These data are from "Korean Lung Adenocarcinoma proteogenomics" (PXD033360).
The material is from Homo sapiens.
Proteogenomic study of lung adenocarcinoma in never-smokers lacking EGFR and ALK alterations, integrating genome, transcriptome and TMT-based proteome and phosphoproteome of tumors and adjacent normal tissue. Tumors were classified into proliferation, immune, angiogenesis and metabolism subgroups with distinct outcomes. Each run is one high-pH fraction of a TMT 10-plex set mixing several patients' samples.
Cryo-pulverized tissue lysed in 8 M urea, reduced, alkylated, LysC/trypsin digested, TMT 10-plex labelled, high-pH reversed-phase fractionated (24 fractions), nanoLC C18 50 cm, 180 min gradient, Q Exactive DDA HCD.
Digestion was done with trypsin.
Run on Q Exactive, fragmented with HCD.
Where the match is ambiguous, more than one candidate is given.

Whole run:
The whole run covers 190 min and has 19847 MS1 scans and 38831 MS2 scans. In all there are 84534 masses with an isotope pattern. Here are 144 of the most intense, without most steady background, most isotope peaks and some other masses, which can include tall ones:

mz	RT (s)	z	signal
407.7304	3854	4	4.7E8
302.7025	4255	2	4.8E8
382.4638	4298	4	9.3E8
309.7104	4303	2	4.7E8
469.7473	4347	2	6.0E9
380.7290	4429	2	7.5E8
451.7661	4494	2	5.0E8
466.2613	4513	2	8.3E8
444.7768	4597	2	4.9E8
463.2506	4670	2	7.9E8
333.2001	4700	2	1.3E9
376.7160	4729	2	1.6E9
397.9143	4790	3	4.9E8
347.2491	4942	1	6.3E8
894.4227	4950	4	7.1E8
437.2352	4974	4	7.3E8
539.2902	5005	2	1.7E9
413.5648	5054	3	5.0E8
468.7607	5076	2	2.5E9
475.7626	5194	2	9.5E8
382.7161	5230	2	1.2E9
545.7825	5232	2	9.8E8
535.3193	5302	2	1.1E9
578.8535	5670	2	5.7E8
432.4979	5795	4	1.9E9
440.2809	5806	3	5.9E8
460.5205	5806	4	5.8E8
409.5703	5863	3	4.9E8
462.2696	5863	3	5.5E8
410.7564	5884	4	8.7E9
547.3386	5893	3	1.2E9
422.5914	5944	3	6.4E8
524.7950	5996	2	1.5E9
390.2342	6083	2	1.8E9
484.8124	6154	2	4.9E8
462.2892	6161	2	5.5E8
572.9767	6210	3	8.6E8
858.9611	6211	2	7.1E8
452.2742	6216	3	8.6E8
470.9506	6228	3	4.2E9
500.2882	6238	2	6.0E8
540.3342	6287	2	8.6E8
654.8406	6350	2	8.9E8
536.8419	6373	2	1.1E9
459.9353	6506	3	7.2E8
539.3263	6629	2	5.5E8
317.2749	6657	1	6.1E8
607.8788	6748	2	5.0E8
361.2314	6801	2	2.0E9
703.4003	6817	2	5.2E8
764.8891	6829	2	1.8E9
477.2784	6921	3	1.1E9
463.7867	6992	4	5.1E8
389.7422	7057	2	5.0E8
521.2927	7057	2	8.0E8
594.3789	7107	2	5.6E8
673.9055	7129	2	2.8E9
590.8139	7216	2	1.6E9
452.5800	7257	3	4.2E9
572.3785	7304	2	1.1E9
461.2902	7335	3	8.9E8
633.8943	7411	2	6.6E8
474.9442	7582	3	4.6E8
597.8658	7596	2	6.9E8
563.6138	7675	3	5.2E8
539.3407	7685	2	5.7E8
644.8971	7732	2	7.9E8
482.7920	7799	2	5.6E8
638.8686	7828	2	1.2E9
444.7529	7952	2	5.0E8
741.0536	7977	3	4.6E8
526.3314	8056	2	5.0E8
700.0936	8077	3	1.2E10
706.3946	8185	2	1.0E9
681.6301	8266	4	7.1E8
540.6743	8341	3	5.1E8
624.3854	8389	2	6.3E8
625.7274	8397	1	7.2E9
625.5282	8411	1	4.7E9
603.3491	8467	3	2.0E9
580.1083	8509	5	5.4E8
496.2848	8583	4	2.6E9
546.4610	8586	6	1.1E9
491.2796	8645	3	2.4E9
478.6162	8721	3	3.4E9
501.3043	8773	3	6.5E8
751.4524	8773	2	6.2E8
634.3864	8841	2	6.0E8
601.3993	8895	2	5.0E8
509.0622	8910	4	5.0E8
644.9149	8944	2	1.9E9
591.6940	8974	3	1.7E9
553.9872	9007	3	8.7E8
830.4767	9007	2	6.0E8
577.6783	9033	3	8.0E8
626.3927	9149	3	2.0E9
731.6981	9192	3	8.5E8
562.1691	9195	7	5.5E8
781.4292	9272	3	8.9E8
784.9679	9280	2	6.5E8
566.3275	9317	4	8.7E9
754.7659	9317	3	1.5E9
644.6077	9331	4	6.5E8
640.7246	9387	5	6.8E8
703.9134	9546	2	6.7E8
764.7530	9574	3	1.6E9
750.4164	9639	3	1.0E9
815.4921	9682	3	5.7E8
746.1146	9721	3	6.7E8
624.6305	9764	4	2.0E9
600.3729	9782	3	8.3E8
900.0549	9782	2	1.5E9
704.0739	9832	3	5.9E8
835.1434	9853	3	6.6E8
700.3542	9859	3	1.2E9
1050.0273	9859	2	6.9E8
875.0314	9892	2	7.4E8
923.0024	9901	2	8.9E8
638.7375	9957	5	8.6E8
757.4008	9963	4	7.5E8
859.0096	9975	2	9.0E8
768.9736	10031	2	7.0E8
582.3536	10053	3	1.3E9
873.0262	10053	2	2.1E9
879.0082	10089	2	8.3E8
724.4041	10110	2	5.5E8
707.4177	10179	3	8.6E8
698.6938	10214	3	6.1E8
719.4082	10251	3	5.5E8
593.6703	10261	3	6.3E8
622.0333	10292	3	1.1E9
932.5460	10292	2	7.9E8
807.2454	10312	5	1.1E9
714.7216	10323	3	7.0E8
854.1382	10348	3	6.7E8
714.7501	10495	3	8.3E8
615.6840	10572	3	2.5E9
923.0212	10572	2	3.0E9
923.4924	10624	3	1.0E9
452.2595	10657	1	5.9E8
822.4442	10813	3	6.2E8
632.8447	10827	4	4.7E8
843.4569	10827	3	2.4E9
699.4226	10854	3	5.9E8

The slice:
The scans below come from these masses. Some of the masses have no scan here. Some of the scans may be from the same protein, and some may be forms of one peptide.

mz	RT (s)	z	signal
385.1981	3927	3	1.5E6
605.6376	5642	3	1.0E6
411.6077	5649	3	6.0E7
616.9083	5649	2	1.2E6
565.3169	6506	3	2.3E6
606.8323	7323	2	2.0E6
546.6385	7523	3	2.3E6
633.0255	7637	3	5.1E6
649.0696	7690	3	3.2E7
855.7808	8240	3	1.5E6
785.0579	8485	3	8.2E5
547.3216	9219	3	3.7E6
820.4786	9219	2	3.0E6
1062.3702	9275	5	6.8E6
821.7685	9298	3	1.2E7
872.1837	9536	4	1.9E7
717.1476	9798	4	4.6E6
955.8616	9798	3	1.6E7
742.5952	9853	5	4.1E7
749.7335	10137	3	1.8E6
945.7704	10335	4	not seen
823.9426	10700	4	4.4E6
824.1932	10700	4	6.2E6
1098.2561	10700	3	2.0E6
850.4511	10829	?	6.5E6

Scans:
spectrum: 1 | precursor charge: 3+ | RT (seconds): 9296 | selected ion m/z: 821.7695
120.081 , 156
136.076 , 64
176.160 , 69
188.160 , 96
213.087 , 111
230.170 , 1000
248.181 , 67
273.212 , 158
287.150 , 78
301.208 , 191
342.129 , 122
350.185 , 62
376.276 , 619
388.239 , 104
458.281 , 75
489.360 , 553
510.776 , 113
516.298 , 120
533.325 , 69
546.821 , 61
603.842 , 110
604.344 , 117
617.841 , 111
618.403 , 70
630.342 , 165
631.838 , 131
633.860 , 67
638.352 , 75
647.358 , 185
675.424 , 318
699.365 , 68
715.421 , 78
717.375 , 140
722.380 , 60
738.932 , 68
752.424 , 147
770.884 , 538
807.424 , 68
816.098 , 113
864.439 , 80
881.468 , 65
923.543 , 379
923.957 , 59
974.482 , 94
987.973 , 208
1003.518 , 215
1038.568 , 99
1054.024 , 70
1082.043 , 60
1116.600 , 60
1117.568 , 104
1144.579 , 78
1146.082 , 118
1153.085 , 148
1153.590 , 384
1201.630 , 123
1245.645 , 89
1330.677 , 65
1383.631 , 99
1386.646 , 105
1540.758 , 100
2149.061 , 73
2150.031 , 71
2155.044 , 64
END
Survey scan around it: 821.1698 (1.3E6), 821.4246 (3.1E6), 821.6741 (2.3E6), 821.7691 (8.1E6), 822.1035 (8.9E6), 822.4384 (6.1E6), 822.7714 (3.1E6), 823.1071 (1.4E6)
Matched peaks: 376.28 is y1+; 489.36 is y2+; 618.40 is y3+; 675.42 is y4+; 923.54 is y6+; 1038.57 is y7+; 1201.63 is y8+; 1330.68 is y9+; 722.38 is y10++; 1082.04 is y16++; 301.21 is b1+; 388.24 is b2+; 516.30 is b3+; 630.34 is b4+; 717.38 is b5+; 864.44 is b6+; 510.78 is b7++; 631.84 is b9++; 1540.76 is b11+; 770.88 is b11++; 987.97 is b15++; 699.37 is b5-H2O+; 1003.52 is b7-NH3+; 1116.60 is b8-NH3+; 1245.65 is b9-NH3+; 273.21 is a1+; 816.10 is parent-NH3+++; 120.08 is imm F; 136.08 is imm Y; 230.17 is intact tag
Sequences that fit:
1. (+229.16)-ASQNSFRIEYDTFGELK(+229.16), probability 99%
Source protein: Fumarate hydratase, mitochondrial (FH, P07954)

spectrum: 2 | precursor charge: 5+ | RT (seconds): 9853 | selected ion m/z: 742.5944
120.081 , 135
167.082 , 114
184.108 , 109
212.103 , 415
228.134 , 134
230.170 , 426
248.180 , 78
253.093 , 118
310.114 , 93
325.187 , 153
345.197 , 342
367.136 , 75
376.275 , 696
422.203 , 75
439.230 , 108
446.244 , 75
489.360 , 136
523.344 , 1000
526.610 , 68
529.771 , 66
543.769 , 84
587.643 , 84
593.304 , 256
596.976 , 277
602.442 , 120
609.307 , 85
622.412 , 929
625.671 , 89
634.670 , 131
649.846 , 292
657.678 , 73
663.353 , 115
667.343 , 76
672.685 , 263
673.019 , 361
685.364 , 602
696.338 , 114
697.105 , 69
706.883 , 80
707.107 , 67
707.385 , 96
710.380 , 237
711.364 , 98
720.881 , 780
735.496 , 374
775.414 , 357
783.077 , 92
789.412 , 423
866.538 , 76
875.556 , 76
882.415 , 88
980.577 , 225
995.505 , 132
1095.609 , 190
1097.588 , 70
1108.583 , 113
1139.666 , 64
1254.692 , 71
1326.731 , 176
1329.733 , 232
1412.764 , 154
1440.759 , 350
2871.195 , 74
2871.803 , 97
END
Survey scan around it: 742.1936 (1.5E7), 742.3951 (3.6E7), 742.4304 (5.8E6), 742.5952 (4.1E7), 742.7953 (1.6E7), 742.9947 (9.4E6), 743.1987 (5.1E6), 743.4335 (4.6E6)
Matched peaks: 376.28 is y1+; 523.34 is y2+; 622.41 is y3+; 735.50 is y4+; 866.54 is y5+; 980.58 is y7+; 1095.61 is y8+; 345.20 is b1+; 543.77 is b6++; 593.30 is b7++; 649.85 is b8++; 685.36 is b9++; 1440.76 is b10+; 720.88 is b10++; 789.41 is b11++; 526.61 is b11+++; 596.98 is b13+++; 634.67 is b14+++; 672.69 is b15+++; 710.38 is b16+++; 783.08 is b18+++; 707.39 is y12-H2O++; 1412.76 is a10+; 184.11 is internal PN-CO; 212.10 is internal PN; 228.13 is internal NL; 253.09 is internal HD; 310.11 is internal GHD; 325.19 is internal PNL; 367.14 is internal GHDG; 439.23 is internal PNLN; 120.08 is imm F; 230.17 is intact tag; 673.02 is b15+++ isotope
Sequences that fit:
1. (+229.16)-DHDRFWVLAAHPNLNLFAAGHDGGMIVFK(+229.16) picked at isotope +2, probability 70%
2. (+229.16)-DHDRFWVLAAHPNLN(+0.98)LFAAGHDGGMIVFK(+229.16) picked at isotope +1, probability 15%
3. (+229.16)-DHDRFWVLAAHPN(+0.98)LNLFAAGHDGGMIVFK(+229.16) picked at isotope +1, probability 15%
The extra dalton could be deamidation or an isotope peak.
Source protein: Coatomer subunit alpha (COPA, P53621)

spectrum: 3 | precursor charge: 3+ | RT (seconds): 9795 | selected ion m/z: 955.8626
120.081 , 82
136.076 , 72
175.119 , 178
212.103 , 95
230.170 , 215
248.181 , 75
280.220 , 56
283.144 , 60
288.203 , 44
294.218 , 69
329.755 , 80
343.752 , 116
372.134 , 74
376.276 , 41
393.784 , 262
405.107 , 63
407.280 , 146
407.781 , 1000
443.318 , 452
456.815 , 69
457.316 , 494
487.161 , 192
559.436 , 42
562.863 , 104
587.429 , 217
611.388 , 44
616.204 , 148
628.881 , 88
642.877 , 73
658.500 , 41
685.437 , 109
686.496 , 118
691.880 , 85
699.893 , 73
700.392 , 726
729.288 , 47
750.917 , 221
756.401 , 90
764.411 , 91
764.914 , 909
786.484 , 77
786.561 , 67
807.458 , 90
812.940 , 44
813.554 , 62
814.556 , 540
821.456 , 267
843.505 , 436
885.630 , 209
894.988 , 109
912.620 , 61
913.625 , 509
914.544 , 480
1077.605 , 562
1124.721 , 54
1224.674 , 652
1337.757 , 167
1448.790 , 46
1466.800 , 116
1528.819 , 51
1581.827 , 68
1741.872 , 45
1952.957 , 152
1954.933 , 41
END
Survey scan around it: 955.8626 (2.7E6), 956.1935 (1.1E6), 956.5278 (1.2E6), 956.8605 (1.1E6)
Matched peaks: 175.12 is y1+; 288.20 is y2+; 685.44 is y6+; 786.48 is y7+; 843.51 is y8+; 914.54 is y9+; 1077.61 is y10+; 1224.67 is y11+; 1337.76 is y12+; 1466.80 is y13+; 1581.83 is y14+; 1741.87 is y15+; 1952.96 is y17+; 587.43 is b1+; 294.22 is b1++; 686.50 is b2+; 343.75 is b2++; 814.56 is b3+; 407.78 is b3++; 913.63 is b4+; 457.32 is b4++; 1124.72 is b6+; 562.86 is b6++; 642.88 is b7++; 700.39 is b8++; 1528.82 is b9+; 764.91 is b9++; 821.46 is b10++; 894.99 is b11++; 611.39 is y5-NH3+; 1448.79 is y13-H2O+; 691.88 is b8-NH3++; 756.40 is b9-NH3++; 812.94 is b10-NH3++; 559.44 is a1+; 658.50 is a2+; 786.56 is a3+; 885.63 is a4+; 212.10 is internal PN; 372.13 is internal PNC(+57.02); 405.11 is internal C(+57.02)DE; 487.16 is internal PNC(+57.02)D; 616.20 is internal PNC(+57.02)DE; 729.29 is internal PNC(+57.02)DEI; 120.08 is imm F; 136.08 is imm Y; 230.17 is intact tag
Sequences that fit:
1. (+229.16)-K(+229.16)VQVPNC(+57.02)DEIFYAGTGNLLLR, probability 99%
Source protein: Coatomer subunit alpha (COPA, P53621)

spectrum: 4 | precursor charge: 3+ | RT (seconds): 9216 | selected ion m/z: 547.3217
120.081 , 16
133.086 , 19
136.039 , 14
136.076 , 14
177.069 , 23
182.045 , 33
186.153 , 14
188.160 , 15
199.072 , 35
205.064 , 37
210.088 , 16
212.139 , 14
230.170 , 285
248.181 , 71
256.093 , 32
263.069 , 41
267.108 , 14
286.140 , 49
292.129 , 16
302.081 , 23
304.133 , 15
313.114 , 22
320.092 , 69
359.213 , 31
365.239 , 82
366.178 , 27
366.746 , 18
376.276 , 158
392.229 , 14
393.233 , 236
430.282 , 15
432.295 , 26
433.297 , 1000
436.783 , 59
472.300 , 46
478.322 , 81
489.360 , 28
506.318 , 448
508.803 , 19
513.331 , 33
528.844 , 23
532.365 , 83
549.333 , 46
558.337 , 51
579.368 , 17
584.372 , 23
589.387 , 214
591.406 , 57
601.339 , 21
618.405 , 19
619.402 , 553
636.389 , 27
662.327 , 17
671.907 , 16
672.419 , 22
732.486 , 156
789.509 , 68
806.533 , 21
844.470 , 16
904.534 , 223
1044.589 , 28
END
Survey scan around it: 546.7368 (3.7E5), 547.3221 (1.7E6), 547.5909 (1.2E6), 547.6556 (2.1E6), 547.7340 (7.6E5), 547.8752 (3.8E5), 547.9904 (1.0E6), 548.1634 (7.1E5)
Matched peaks: 376.28 is y1+; 433.30 is y2+; 532.37 is y3+; 589.39 is y4+; 393.23 is b1+; 506.32 is b2+; 619.40 is b3+; 732.49 is b4+; 789.51 is b5+; 904.53 is b6+; 844.47 is y7-CH4SO+; 1044.59 is b8-CH4SO+; 365.24 is a1+; 478.32 is a2+; 591.41 is a3+; 177.07 is internal M(+15.99)G-CO; 205.06 is internal M(+15.99)G; 263.07 is internal DM(+15.99); 286.14 is internal IGD; 304.13 is internal M(+15.99)GV; 320.09 is internal GDM(+15.99); 136.08 is imm Y; 230.17 is intact tag
Sequences that fit:
1. (+229.16)-YIIIGDM(+15.99)GVGK(+229.16), probability 99%
Source protein: Ras-related protein Rab-14 (RAB14, P61106)

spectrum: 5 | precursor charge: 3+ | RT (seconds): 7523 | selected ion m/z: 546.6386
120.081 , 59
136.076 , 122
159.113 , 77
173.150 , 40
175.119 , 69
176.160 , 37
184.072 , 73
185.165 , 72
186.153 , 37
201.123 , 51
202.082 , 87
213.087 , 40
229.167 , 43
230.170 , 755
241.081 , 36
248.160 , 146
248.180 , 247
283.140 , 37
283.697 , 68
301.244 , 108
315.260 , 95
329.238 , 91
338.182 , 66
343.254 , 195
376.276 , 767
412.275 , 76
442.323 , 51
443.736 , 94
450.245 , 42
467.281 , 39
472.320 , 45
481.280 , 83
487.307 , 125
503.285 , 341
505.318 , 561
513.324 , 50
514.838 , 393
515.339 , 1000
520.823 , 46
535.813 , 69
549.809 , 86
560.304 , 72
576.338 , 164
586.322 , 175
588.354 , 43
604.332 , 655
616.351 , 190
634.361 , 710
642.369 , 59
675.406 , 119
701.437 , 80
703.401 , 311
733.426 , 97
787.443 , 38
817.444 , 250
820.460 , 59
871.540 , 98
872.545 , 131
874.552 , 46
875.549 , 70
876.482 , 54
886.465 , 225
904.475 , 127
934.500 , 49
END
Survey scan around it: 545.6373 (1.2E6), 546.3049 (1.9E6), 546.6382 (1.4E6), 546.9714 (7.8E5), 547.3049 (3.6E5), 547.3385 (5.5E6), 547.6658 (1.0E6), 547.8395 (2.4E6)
Matched peaks: 376.28 is y1+; 505.32 is y2+; 634.36 is y3+; 733.43 is y4+; 820.46 is y5+; 934.50 is y6+; 343.25 is b1+; 503.29 is b2+; 604.33 is b3+; 703.40 is b4+; 817.44 is b5+; 904.48 is b6+; 487.31 is y2-H2O+; 616.35 is y3-H2O+; 586.32 is b3-H2O+; 886.47 is b6-H2O+; 315.26 is a1+; 576.34 is a3+; 675.41 is a4+; 876.48 is a6+; 184.07 is internal NS-H2O; 201.12 is internal TV; 202.08 is internal NS; 230.17 is intact tag
Sequences that fit:
1. (+229.16)-LC(+57.02)TVNSVEEK(+229.16) picked at isotope +1, probability 99%
Source protein: SWI/SNF-related matrix-associated actin-dependent regulator of chromatin subfamily A member 4 (SMARCA4, P51532) (or a close relative)

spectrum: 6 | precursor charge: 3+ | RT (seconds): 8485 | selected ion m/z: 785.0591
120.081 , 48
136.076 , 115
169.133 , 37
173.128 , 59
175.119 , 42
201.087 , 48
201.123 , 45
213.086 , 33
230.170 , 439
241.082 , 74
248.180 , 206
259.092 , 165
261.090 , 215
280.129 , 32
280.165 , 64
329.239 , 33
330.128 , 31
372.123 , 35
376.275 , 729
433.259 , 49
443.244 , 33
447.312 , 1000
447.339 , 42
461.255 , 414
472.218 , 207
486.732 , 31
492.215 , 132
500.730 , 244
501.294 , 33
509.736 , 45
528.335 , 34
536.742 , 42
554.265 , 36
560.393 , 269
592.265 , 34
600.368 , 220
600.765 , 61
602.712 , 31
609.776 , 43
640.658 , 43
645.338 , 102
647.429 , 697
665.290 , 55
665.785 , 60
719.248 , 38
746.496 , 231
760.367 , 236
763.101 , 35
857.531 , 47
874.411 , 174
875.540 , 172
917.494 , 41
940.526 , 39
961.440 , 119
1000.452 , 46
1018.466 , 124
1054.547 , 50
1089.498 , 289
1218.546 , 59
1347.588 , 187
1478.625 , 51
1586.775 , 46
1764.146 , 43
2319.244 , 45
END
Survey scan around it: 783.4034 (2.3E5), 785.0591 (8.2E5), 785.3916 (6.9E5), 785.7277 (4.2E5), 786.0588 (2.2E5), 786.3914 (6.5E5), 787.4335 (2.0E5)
Matched peaks: 376.28 is y1+; 447.31 is y2+; 560.39 is y3+; 647.43 is y4+; 746.50 is y5+; 875.54 is y6+; 461.26 is b3+; 645.34 is b5+; 760.37 is b6+; 874.41 is b7+; 961.44 is b8+; 1018.47 is b9+; 1089.50 is b10+; 1218.55 is b11+; 1347.59 is b12+; 1478.63 is b13+; 857.53 is y6-H2O+; 443.24 is b3-H2O+; 1000.45 is b9-H2O+; 433.26 is a3+; 173.13 is internal SL-CO; 201.09 is internal AE; 201.12 is internal SL; 241.08 is internal EE-H2O; 259.09 is internal EE; 261.09 is internal EM; 330.13 is internal AEE; 230.17 is intact tag
Sequences that fit:
1. (+229.16)-SGSPSDNSGAEEMEVSLAK(+229.16), probability 99%
Source protein: RAC-alpha serine/threonine-protein kinase (AKT1, P31749)

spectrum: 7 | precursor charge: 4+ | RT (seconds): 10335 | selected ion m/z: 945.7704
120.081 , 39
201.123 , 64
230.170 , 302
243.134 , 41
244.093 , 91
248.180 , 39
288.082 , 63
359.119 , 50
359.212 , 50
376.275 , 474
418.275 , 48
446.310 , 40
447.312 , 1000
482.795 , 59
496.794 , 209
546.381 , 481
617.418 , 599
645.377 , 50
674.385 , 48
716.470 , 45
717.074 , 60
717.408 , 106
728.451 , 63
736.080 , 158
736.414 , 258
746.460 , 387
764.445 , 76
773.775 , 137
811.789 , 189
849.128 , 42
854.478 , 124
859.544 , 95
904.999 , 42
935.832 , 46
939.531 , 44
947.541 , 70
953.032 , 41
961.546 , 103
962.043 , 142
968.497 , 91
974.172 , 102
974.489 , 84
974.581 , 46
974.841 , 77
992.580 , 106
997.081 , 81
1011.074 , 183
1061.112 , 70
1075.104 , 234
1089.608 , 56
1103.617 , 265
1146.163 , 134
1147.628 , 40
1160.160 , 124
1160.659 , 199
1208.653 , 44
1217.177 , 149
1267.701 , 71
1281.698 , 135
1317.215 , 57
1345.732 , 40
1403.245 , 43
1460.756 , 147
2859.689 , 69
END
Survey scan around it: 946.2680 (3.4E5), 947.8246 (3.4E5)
Matched peaks: 376.28 is y1+; 447.31 is y2+; 546.38 is y3+; 617.42 is y4+; 746.46 is y5+; 859.54 is y6+; 1089.61 is y8+; 359.21 is b1+; 716.47 is b2+; 992.58 is b4+; 496.79 is b4++; 645.38 is b7++; 854.48 is b10++; 905.00 is b11++; 961.55 is b12++; 1011.07 is b13++; 674.39 is b13+++; 1075.10 is b14++; 717.07 is b14+++; 1103.62 is b15++; 736.08 is b15+++; 1160.16 is b16++; 773.78 is b16+++; 1217.18 is b17++; 811.79 is b17+++; 1281.70 is b18++; 1317.22 is b19++; 1345.73 is b20++; 1403.25 is b21++; 935.83 is b21+++; 974.17 is b22+++; 728.45 is y5-H2O+; 953.03 is b12-NH3++; 201.12 is internal TV; 243.13 is internal LE; 244.09 is internal NE; 288.08 is internal GDD; 359.12 is internal AGDD; 120.08 is imm F; 230.17 is intact tag; 717.41 is b14+++ isotope; 736.41 is b15+++ isotope; 962.04 is b12++ isotope; 1160.66 is b16++ isotope
Sequences that fit:
1. (+229.16)-EK(+229.16)FEPTVFRDTLVQGLNEAGDDLEAVAK(+229.16) picked at isotope +1, probability 99%
Source protein: eIF5-mimic protein 1 (BZW2, Q9Y6E2)

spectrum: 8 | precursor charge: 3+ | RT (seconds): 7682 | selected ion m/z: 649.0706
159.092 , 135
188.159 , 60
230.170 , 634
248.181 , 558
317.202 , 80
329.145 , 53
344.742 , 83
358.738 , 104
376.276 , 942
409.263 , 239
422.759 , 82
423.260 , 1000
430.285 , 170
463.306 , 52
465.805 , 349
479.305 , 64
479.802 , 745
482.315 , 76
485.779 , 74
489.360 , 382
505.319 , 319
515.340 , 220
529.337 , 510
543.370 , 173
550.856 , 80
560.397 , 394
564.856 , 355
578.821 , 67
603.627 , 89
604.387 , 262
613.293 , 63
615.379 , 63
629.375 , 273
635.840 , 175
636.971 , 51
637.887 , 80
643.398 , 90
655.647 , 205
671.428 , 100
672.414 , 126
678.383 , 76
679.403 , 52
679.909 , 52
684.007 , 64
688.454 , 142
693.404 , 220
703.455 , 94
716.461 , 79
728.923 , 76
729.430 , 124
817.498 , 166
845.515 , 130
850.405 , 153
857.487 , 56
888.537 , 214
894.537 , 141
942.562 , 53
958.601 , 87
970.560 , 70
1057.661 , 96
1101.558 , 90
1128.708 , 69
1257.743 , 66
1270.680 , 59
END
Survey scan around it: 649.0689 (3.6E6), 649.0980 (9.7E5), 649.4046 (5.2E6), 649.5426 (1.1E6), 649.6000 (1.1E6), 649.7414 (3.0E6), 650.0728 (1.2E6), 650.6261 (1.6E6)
Matched peaks: 376.28 is y1+; 489.36 is y2+; 560.40 is y3+; 688.45 is y4+; 817.50 is y5+; 888.54 is y6+; 358.74 is b2++; 845.52 is b3+; 423.26 is b3++; 958.60 is b4+; 479.80 is b4++; 1057.66 is b5+; 529.34 is b5++; 1128.71 is b6+; 564.86 is b6++; 1257.74 is b7+; 629.38 is b7++; 693.40 is b8++; 728.92 is b9++; 543.37 is y3-NH3+; 671.43 is y4-NH3+; 643.40 is parent-NH3+++; 329.15 is internal AEQ; 230.17 is intact tag; 729.43 is b9++ isotope
Sequences that fit:
1. (+229.16)-K(+229.16)EELVAEQALK(+229.16), probability 50%
2. (+229.16)-K(+229.16)EELVAEQAIK(+229.16), probability 50%
Leucine and isoleucine cannot be told apart here.
Source protein: eIF5-mimic protein 1 (BZW2, Q9Y6E2) (or a close relative)

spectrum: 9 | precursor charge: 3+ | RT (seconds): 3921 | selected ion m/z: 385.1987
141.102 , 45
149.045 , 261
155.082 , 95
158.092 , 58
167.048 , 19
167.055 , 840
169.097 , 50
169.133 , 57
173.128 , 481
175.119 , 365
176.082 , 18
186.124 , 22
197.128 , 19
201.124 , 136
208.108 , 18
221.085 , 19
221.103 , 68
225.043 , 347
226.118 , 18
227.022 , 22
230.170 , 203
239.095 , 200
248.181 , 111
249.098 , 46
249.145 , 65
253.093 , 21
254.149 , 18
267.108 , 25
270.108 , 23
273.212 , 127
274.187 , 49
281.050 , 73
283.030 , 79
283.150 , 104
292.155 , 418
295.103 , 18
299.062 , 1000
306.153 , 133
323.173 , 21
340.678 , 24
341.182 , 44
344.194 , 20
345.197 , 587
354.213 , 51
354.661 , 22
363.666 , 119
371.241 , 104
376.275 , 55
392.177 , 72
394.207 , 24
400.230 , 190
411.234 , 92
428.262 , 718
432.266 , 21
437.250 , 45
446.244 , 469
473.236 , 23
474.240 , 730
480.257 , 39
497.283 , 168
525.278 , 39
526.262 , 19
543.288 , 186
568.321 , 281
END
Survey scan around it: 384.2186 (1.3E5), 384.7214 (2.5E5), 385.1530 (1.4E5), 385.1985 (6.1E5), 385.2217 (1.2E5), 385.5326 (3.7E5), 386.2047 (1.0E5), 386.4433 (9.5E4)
Matched peaks: 175.12 is y1+; 274.19 is y2+; 371.24 is y3+; 186.12 is y3++; 428.26 is y4+; 543.29 is y5+; 340.68 is y6++; 345.20 is b1+; 474.24 is b2+; 306.15 is b3++; 363.67 is b4++; 392.18 is b5++; 158.09 is y1-NH3+; 354.21 is y3-NH3+; 411.23 is y4-NH3+; 525.28 is y5-H2O+; 526.26 is y5-NH3+; 354.66 is b4-H2O++; 446.24 is a2+; 254.15 is internal GPV; 270.11 is internal DGP; 230.17 is intact tag
Sequences that fit:
1. (+229.16)-DEHDGPVR, probability 99%
Source protein: Coatomer subunit alpha (COPA, P53621)

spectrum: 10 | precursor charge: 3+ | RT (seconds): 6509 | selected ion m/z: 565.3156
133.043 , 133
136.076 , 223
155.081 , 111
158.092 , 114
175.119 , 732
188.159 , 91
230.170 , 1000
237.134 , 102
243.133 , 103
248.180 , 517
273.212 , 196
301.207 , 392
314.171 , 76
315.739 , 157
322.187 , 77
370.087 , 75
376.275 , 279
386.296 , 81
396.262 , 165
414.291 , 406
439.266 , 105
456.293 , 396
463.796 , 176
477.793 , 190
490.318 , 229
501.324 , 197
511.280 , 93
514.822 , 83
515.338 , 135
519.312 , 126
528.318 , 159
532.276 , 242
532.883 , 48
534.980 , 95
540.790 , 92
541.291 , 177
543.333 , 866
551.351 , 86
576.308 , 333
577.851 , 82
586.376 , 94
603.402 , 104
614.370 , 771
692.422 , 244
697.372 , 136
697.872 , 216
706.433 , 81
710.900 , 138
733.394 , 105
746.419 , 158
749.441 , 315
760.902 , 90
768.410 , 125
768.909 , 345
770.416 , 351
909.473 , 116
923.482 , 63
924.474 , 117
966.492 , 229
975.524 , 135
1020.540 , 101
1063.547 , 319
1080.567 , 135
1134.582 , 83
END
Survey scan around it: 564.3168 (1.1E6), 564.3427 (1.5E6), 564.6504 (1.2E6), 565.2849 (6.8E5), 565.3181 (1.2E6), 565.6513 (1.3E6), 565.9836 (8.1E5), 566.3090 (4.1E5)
Matched peaks: 175.12 is y1+; 456.29 is y4+; 1080.57 is y10+; 540.79 is y10++; 576.31 is y11++; 697.37 is y13++; 301.21 is b1+; 414.29 is b2+; 543.33 is b3+; 614.37 is b4+; 158.09 is y1-NH3+; 439.27 is y4-NH3+; 692.42 is y6-NH3+; 749.44 is y7-NH3+; 909.47 is y8-NH3+; 966.49 is y9-NH3+; 1063.55 is y10-NH3+; 532.28 is y10-NH3++; 1134.58 is y11-NH3+; 273.21 is a1+; 386.30 is a2+; 515.34 is a3+; 586.38 is a4+; 155.08 is internal PG; 243.13 is internal LE; 314.17 is internal LEA; 133.04 is imm C(cam); 230.17 is intact tag; 697.87 is y13++ isotope
Sequences that fit:
1. (+229.16)-ALEAPGC(+57.02)GPRPLAR, probability 90%
Source protein: Beclin 1-associated autophagy-related key regulator (ATG14, Q6ZNE5)

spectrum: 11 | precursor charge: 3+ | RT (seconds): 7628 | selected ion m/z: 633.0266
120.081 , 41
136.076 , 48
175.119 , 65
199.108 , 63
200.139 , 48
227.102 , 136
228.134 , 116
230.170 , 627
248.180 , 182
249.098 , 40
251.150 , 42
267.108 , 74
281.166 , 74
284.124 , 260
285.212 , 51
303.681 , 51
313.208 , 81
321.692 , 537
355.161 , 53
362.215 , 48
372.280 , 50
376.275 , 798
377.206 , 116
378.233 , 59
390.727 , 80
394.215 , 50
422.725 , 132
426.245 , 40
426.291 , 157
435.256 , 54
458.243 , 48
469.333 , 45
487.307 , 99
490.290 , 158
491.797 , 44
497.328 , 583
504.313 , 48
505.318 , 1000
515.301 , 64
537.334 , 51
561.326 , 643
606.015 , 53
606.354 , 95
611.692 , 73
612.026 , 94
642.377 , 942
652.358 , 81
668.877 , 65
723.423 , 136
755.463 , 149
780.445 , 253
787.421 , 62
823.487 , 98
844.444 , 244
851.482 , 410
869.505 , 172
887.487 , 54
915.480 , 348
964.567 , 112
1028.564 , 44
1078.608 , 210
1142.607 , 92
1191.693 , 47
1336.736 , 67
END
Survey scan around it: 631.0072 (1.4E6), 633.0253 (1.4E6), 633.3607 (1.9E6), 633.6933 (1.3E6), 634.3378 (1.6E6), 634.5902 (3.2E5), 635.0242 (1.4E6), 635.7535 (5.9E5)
Matched peaks: 376.28 is y1+; 505.32 is y2+; 642.38 is y3+; 321.69 is y3++; 755.46 is y4+; 378.23 is y4++; 869.51 is y5+; 435.26 is y5++; 491.80 is y6++; 1336.74 is y10+; 668.88 is y10++; 377.21 is b1+; 490.29 is b2+; 561.33 is b3+; 787.42 is b5+; 844.44 is b6+; 915.48 is b7+; 1028.56 is b8+; 1142.61 is b9+; 487.31 is y2-H2O+; 426.29 is b2-CH4SO+; 497.33 is b3-CH4SO+; 723.42 is b5-CH4SO+; 780.45 is b6-CH4SO+; 851.48 is b7-CH4SO+; 964.57 is b8-CH4SO+; 1078.61 is b9-CH4SO+; 1191.69 is b10-CH4SO+; 887.49 is a7+; 611.69 is parent-CH4SO+++; 199.11 is internal PE-CO; 200.14 is internal LN-CO; 227.10 is internal PE; 228.13 is internal LN; 249.10 is internal HE-H2O; 251.15 is internal IH; 267.11 is internal HE; 284.12 is internal PEG; 355.16 is internal APEG; 230.17 is intact tag; 612.03 is parent-CH4SO+++ isotope
Sequences that fit:
1. (+229.16)-M(+15.99)LAPEGALNIHEK(+229.16), probability 99%
Source protein: Phosphatidylinositol transfer protein alpha isoform (PITPNA, Q00169)

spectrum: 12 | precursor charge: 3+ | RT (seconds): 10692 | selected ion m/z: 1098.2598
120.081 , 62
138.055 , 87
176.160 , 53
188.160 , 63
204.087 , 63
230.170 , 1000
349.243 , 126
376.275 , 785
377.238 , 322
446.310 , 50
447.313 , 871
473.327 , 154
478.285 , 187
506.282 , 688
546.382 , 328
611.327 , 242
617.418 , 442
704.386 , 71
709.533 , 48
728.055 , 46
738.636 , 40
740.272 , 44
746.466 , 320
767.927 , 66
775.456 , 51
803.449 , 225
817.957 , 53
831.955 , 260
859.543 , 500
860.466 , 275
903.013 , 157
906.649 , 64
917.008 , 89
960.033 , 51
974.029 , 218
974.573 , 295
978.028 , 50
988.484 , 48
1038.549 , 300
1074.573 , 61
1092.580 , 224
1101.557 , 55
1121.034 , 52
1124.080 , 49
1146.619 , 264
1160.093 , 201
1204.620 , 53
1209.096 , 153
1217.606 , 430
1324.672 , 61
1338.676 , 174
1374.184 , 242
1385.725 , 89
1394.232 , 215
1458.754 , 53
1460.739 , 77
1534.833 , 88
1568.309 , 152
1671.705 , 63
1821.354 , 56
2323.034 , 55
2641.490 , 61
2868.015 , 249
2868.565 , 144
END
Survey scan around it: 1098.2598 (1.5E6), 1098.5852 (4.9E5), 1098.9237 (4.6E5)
Matched peaks: 376.28 is y1+; 447.31 is y2+; 546.38 is y3+; 617.42 is y4+; 746.47 is y5+; 859.54 is y6+; 974.57 is y7+; 1146.62 is y9+; 1460.74 is y12+; 1394.23 is y24++; 1458.75 is y25++; 377.24 is b1+; 506.28 is b2+; 704.39 is b4+; 803.45 is b5+; 611.33 is b8++; 1534.83 is b11+; 767.93 is b11++; 831.96 is b12++; 860.47 is b13++; 917.01 is b14++; 974.03 is b15++; 1038.55 is b16++; 1160.09 is b19++; 1217.61 is b20++; 1338.68 is b22++; 1374.18 is b23++; 1385.73 is y24-NH3++; 1204.62 is b8-NH3+; 1209.10 is b20-NH3++; 349.24 is a1+; 478.29 is a2+; 775.46 is a5+; 1092.58 is parent-NH3+++; 120.08 is imm F; 230.17 is intact tag
Sequences that fit:
1. (+229.16)-FEPTVFRDTLVQGLNEAGDDLEAVAK(+229.16), probability 90%
Source protein: eIF5-mimic protein 1 (BZW2, Q9Y6E2)

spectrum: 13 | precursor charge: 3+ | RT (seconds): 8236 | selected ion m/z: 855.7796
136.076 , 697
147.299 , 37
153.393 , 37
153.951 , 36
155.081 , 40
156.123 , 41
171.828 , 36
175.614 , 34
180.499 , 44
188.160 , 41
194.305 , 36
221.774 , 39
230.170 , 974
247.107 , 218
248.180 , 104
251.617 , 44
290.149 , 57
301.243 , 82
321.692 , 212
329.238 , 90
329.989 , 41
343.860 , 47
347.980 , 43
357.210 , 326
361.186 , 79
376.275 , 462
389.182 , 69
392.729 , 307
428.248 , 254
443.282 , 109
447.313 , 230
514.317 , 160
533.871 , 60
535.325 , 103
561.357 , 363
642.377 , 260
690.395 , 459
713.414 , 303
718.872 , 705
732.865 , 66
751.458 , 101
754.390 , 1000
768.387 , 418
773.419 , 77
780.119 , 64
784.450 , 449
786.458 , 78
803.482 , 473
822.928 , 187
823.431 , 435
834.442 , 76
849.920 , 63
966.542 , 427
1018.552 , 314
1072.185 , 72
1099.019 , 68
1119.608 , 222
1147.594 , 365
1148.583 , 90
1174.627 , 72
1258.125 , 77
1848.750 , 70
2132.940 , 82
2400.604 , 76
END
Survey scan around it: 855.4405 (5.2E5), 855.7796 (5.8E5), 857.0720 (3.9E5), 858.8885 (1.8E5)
Matched peaks: 376.28 is y1+; 447.31 is y2+; 561.36 is y3+; 690.40 is y4+; 803.48 is y5+; 966.54 is y6+; 329.24 is b1+; 443.28 is b2+; 514.32 is b3+; 642.38 is b4+; 713.41 is b5+; 784.45 is b6+; 1018.55 is b8+; 1147.59 is b9+; 786.46 is y5-NH3+; 301.24 is a1+; 834.44 is parent-CH4SO+++; 136.08 is imm Y; 230.17 is intact tag
Sequences that fit:
1. (+229.16)-VNAQAAAYEYM(+15.99)AAYIENAK(+229.16), probability 90%
Source protein: COP9 signalosome complex subunit 5 (COPS5, Q92905)

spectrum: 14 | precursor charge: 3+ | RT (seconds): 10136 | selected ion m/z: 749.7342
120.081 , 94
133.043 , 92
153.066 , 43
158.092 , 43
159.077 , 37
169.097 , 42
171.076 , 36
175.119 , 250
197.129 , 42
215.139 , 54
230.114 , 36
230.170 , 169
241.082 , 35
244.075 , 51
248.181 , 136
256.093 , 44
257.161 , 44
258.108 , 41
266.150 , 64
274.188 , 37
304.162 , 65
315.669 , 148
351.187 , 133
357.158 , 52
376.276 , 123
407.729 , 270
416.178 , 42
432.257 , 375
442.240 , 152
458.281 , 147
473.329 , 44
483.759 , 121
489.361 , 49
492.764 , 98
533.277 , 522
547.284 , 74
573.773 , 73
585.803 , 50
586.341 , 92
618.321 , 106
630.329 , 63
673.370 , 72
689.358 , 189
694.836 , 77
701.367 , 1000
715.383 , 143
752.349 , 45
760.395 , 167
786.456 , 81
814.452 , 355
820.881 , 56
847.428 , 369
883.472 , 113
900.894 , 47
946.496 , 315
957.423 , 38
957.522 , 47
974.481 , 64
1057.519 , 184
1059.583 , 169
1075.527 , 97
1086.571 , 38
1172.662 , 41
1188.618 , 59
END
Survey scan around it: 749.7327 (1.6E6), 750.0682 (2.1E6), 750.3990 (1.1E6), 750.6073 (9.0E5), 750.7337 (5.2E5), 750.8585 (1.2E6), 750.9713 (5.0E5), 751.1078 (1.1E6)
Matched peaks: 175.12 is y1+; 274.19 is y2+; 432.26 is y4+; 547.28 is y5+; 618.32 is y6+; 689.36 is y7+; 760.40 is y8+; 847.43 is y9+; 946.50 is y10+; 1059.58 is y11+; 1172.66 is y12+; 533.28 is b3+; 630.33 is b4+; 701.37 is b5+; 814.45 is b6+; 974.48 is b7+; 1075.53 is b8+; 1188.62 is b9+; 158.09 is y1-NH3+; 257.16 is y2-NH3+; 1057.52 is b8-H2O+; 673.37 is a5+; 786.46 is a6+; 159.08 is internal SA; 169.10 is internal PA; 197.13 is internal TL-H2O; 215.14 is internal TL; 230.11 is internal SAA; 258.11 is internal AAD; 133.04 is imm C(cam); 230.17 is intact tag
Sequences that fit:
1. (+229.16)-TSDPALC(+57.02)TLIVSAAADSAVR, probability 99%
Source protein: Elongator complex protein 2 (ELP2, Q6IA86)

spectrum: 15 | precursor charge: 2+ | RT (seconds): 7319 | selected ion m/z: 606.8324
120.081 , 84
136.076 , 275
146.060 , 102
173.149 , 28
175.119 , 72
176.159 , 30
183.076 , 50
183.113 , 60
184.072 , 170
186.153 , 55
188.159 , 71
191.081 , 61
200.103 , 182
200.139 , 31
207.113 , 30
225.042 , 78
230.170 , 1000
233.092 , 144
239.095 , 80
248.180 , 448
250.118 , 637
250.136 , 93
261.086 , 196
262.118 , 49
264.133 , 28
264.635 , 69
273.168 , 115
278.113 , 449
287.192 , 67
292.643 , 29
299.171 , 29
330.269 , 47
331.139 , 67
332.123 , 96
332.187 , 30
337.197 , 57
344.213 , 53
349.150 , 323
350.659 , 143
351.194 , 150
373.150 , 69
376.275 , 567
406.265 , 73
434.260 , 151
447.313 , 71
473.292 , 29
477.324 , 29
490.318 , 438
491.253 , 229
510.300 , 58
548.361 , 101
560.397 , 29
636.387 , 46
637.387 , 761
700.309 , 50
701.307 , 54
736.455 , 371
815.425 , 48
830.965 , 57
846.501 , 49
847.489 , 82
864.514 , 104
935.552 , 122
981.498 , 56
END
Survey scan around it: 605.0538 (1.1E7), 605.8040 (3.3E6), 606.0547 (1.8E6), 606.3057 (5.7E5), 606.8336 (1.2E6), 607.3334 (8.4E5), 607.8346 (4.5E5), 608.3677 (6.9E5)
Matched peaks: 376.28 is y1+; 490.32 is y2+; 637.39 is y3+; 736.46 is y4+; 864.51 is y5+; 935.55 is y6+; 278.11 is b2+; 349.15 is b3+; 473.29 is y2-NH3+; 847.49 is y5-NH3+; 261.09 is b2-NH3+; 331.14 is b3-H2O+; 332.12 is b3-NH3+; 250.12 is a2+; 200.10 is internal AQ; 262.12 is internal FN; 299.17 is internal AQV; 120.08 is imm F; 136.08 is imm Y; 230.17 is intact tag
Sequences that fit:
1. NYAQVFNK(+229.16), probability 99%
Source protein: eIF5-mimic protein 1 (BZW2, Q9Y6E2)

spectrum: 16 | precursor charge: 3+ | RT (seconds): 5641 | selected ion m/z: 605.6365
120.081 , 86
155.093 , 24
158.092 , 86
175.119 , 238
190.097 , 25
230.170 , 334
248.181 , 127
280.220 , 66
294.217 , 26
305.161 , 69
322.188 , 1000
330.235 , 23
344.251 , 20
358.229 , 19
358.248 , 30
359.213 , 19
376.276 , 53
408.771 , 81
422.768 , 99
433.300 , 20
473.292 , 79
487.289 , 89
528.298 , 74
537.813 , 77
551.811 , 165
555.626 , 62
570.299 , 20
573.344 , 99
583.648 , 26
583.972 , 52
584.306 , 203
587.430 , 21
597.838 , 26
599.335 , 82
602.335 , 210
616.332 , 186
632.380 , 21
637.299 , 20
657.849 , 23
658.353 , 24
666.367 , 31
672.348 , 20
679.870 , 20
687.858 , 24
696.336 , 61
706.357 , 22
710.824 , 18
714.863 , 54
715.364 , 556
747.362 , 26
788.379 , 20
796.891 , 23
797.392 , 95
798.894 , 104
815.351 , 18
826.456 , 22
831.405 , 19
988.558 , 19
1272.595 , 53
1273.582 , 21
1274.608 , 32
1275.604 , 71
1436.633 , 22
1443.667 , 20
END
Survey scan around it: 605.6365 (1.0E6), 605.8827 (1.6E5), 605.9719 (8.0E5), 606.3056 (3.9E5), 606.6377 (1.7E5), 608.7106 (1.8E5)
Matched peaks: 175.12 is y1+; 322.19 is y2+; 587.43 is b1+; 294.22 is b1++; 358.25 is b2++; 422.77 is b3++; 487.29 is b4++; 551.81 is b5++; 616.33 is b6++; 747.36 is b8++; 158.09 is y1-NH3+; 305.16 is y2-NH3+; 584.31 is parent-CH4SO+++; 120.08 is imm F; 230.17 is intact tag
Sequences that fit:
1. (+229.16)-K(+229.16)QEEEEM(+15.99)DFR, probability 99%
Source protein: RAC-alpha serine/threonine-protein kinase (AKT1, P31749)

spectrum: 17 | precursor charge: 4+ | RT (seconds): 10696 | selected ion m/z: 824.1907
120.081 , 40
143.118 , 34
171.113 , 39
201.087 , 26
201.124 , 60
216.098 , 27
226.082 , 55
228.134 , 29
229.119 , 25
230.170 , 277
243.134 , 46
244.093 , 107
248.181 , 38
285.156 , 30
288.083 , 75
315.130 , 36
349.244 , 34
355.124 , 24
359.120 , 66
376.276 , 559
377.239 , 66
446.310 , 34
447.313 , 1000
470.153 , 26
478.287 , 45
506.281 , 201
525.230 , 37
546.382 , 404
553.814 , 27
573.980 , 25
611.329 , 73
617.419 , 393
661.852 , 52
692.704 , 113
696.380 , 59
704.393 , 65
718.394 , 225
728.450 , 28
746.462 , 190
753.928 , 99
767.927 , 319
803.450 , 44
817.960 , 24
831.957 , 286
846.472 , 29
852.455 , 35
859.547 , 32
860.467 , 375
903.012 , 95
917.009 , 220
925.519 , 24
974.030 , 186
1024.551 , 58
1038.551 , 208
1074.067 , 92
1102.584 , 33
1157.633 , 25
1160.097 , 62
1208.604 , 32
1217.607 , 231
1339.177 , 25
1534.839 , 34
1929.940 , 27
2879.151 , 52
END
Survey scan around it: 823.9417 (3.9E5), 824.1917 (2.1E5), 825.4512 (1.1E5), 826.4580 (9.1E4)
Matched peaks: 376.28 is y1+; 447.31 is y2+; 546.38 is y3+; 617.42 is y4+; 746.46 is y5+; 859.55 is y6+; 377.24 is b1+; 506.28 is b2+; 803.45 is b5+; 553.81 is b7++; 611.33 is b8++; 661.85 is b9++; 718.39 is b10++; 1534.84 is b11+; 767.93 is b11++; 831.96 is b12++; 860.47 is b13++; 917.01 is b14++; 974.03 is b15++; 1038.55 is b16++; 1074.07 is b17++; 1102.58 is b18++; 1160.10 is b19++; 1217.61 is b20++; 728.45 is y5-H2O+; 1208.60 is b20-H2O++; 349.24 is a1+; 478.29 is a2+; 143.12 is internal GL-CO; 171.11 is internal GL; 201.09 is internal EA; 201.12 is internal TV; 216.10 is internal NE-CO; 226.08 is internal NE-H2O; 228.13 is internal VQ; 229.12 is internal DL; 243.13 is internal LE; 244.09 is internal NE; 285.16 is internal VQG; 288.08 is internal GDD; 315.13 is internal NEA; 359.12 is internal AGDD; 120.08 is imm F; 230.17 is intact tag
Sequences that fit:
1. (+229.16)-FEPTVFRDTLVQGLNEAGDDLEAVAK(+229.16) picked at isotope +1, probability 99%
Source protein: eIF5-mimic protein 1 (BZW2, Q9Y6E2)

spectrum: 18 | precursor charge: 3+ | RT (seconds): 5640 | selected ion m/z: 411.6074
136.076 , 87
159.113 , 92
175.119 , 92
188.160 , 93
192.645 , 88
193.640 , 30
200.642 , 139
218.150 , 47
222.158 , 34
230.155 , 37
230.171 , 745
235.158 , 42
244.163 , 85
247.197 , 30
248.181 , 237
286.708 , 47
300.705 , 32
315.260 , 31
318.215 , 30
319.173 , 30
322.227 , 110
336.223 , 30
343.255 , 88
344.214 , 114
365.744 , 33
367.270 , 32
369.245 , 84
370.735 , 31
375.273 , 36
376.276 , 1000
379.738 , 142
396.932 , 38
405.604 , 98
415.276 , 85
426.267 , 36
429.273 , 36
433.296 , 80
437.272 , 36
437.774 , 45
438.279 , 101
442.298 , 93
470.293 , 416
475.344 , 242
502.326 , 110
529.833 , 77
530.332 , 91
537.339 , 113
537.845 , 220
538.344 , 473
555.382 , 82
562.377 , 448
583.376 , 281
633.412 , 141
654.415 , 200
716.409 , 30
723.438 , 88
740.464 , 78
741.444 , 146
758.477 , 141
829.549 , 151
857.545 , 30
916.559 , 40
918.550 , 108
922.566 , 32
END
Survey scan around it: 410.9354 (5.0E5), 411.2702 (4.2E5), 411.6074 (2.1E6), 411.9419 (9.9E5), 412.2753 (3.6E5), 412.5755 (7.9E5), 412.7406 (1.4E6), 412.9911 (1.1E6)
Matched peaks: 376.28 is y1+; 475.34 is y2+; 562.38 is y3+; 633.41 is y4+; 193.64 is b1++; 244.16 is b2++; 300.71 is b3++; 336.22 is b4++; 758.48 is b5+; 379.74 is b5++; 857.55 is b6+; 429.27 is b6++; 470.29 is b2-NH3+; 235.16 is b2-H2O++; 583.38 is b3-NH3+; 654.42 is b4-NH3+; 740.46 is b5-H2O+; 741.44 is b5-NH3+; 370.74 is b5-H2O++; 829.55 is a6+; 405.60 is parent-H2O+++; 230.17 is intact tag
Sequences that fit:
1. (+229.16)-RTLASVK(+229.16), probability 99%
Source protein: Coatomer subunit alpha (COPA, P53621)

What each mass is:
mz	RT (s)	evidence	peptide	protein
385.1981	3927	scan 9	(+229.16)-DEHDGPVR	COPA
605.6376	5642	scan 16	(+229.16)-K(+229.16)QEEEEM(+15.99)DFR	AKT1
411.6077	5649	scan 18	(+229.16)-RTLASVK(+229.16)	COPA
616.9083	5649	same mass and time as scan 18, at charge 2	(+229.16)-RTLASVK(+229.16)	COPA
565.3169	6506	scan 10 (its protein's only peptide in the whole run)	(+229.16)-ALEAPGC(+57.02)GPRPLAR	ATG14 (rests on one peptide)
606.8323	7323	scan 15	NYAQVFNK(+229.16)	BZW2
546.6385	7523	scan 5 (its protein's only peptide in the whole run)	(+229.16)-LC(+57.02)TVNSVEEK(+229.16) picked at isotope +1	SMARCA4 (or a close relative) (rests on one peptide)
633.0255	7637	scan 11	(+229.16)-M(+15.99)LAPEGALNIHEK(+229.16)	PITPNA
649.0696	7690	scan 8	(+229.16)-K(+229.16)EELVAEQALK(+229.16) (I or L uncertain)	BZW2 (or a close relative)
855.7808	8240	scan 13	(+229.16)-VNAQAAAYEYM(+15.99)AAYIENAK(+229.16)	COPS5
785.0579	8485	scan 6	(+229.16)-SGSPSDNSGAEEMEVSLAK(+229.16)	AKT1
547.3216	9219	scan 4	(+229.16)-YIIIGDM(+15.99)GVGK(+229.16)	RAB14
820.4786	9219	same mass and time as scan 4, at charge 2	(+229.16)-YIIIGDM(+15.99)GVGK(+229.16)	RAB14
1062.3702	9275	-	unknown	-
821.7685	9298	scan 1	(+229.16)-ASQNSFRIEYDTFGELK(+229.16)	FH
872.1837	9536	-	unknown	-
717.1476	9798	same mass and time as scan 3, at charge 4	(+229.16)-K(+229.16)VQVPNC(+57.02)DEIFYAGTGNLLLR	COPA
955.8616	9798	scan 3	(+229.16)-K(+229.16)VQVPNC(+57.02)DEIFYAGTGNLLLR	COPA
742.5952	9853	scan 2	(+229.16)-DHDRFWVLAAHPNLNLFAAGHDGGMIVFK(+229.16) picked at isotope +2 (uncertain)	COPA
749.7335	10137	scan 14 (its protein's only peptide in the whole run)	(+229.16)-TSDPALC(+57.02)TLIVSAAADSAVR	ELP2 (rests on one peptide)
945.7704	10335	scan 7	(+229.16)-EK(+229.16)FEPTVFRDTLVQGLNEAGDDLEAVAK(+229.16) picked at isotope +1	BZW2
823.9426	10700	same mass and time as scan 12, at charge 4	(+229.16)-FEPTVFRDTLVQGLNEAGDDLEAVAK(+229.16)	BZW2
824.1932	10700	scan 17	(+229.16)-FEPTVFRDTLVQGLNEAGDDLEAVAK(+229.16) picked at isotope +1	BZW2
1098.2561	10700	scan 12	(+229.16)-FEPTVFRDTLVQGLNEAGDDLEAVAK(+229.16)	BZW2
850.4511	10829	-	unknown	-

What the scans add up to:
- Scans 2, 3, 9 and 18: 4 peptides of Coatomer subunit alpha (COPA, P53621). These scans cover residues 48-55, 290-318, 447-467 and 481-487 of its 1224 residues.
- Scans 6 and 16: 2 peptides of RAC-alpha serine/threonine-protein kinase (AKT1, P31749). These scans cover residues 112-140 of its 480 residues.
- Scans 7, 8, 12, 15 and 17: 4 peptides of eIF5-mimic protein 1 (BZW2, Q9Y6E2). These scans cover residues 23-50, 110-117 and 310-320 of its 419 residues. 1 of the peptides could also come from a close relative.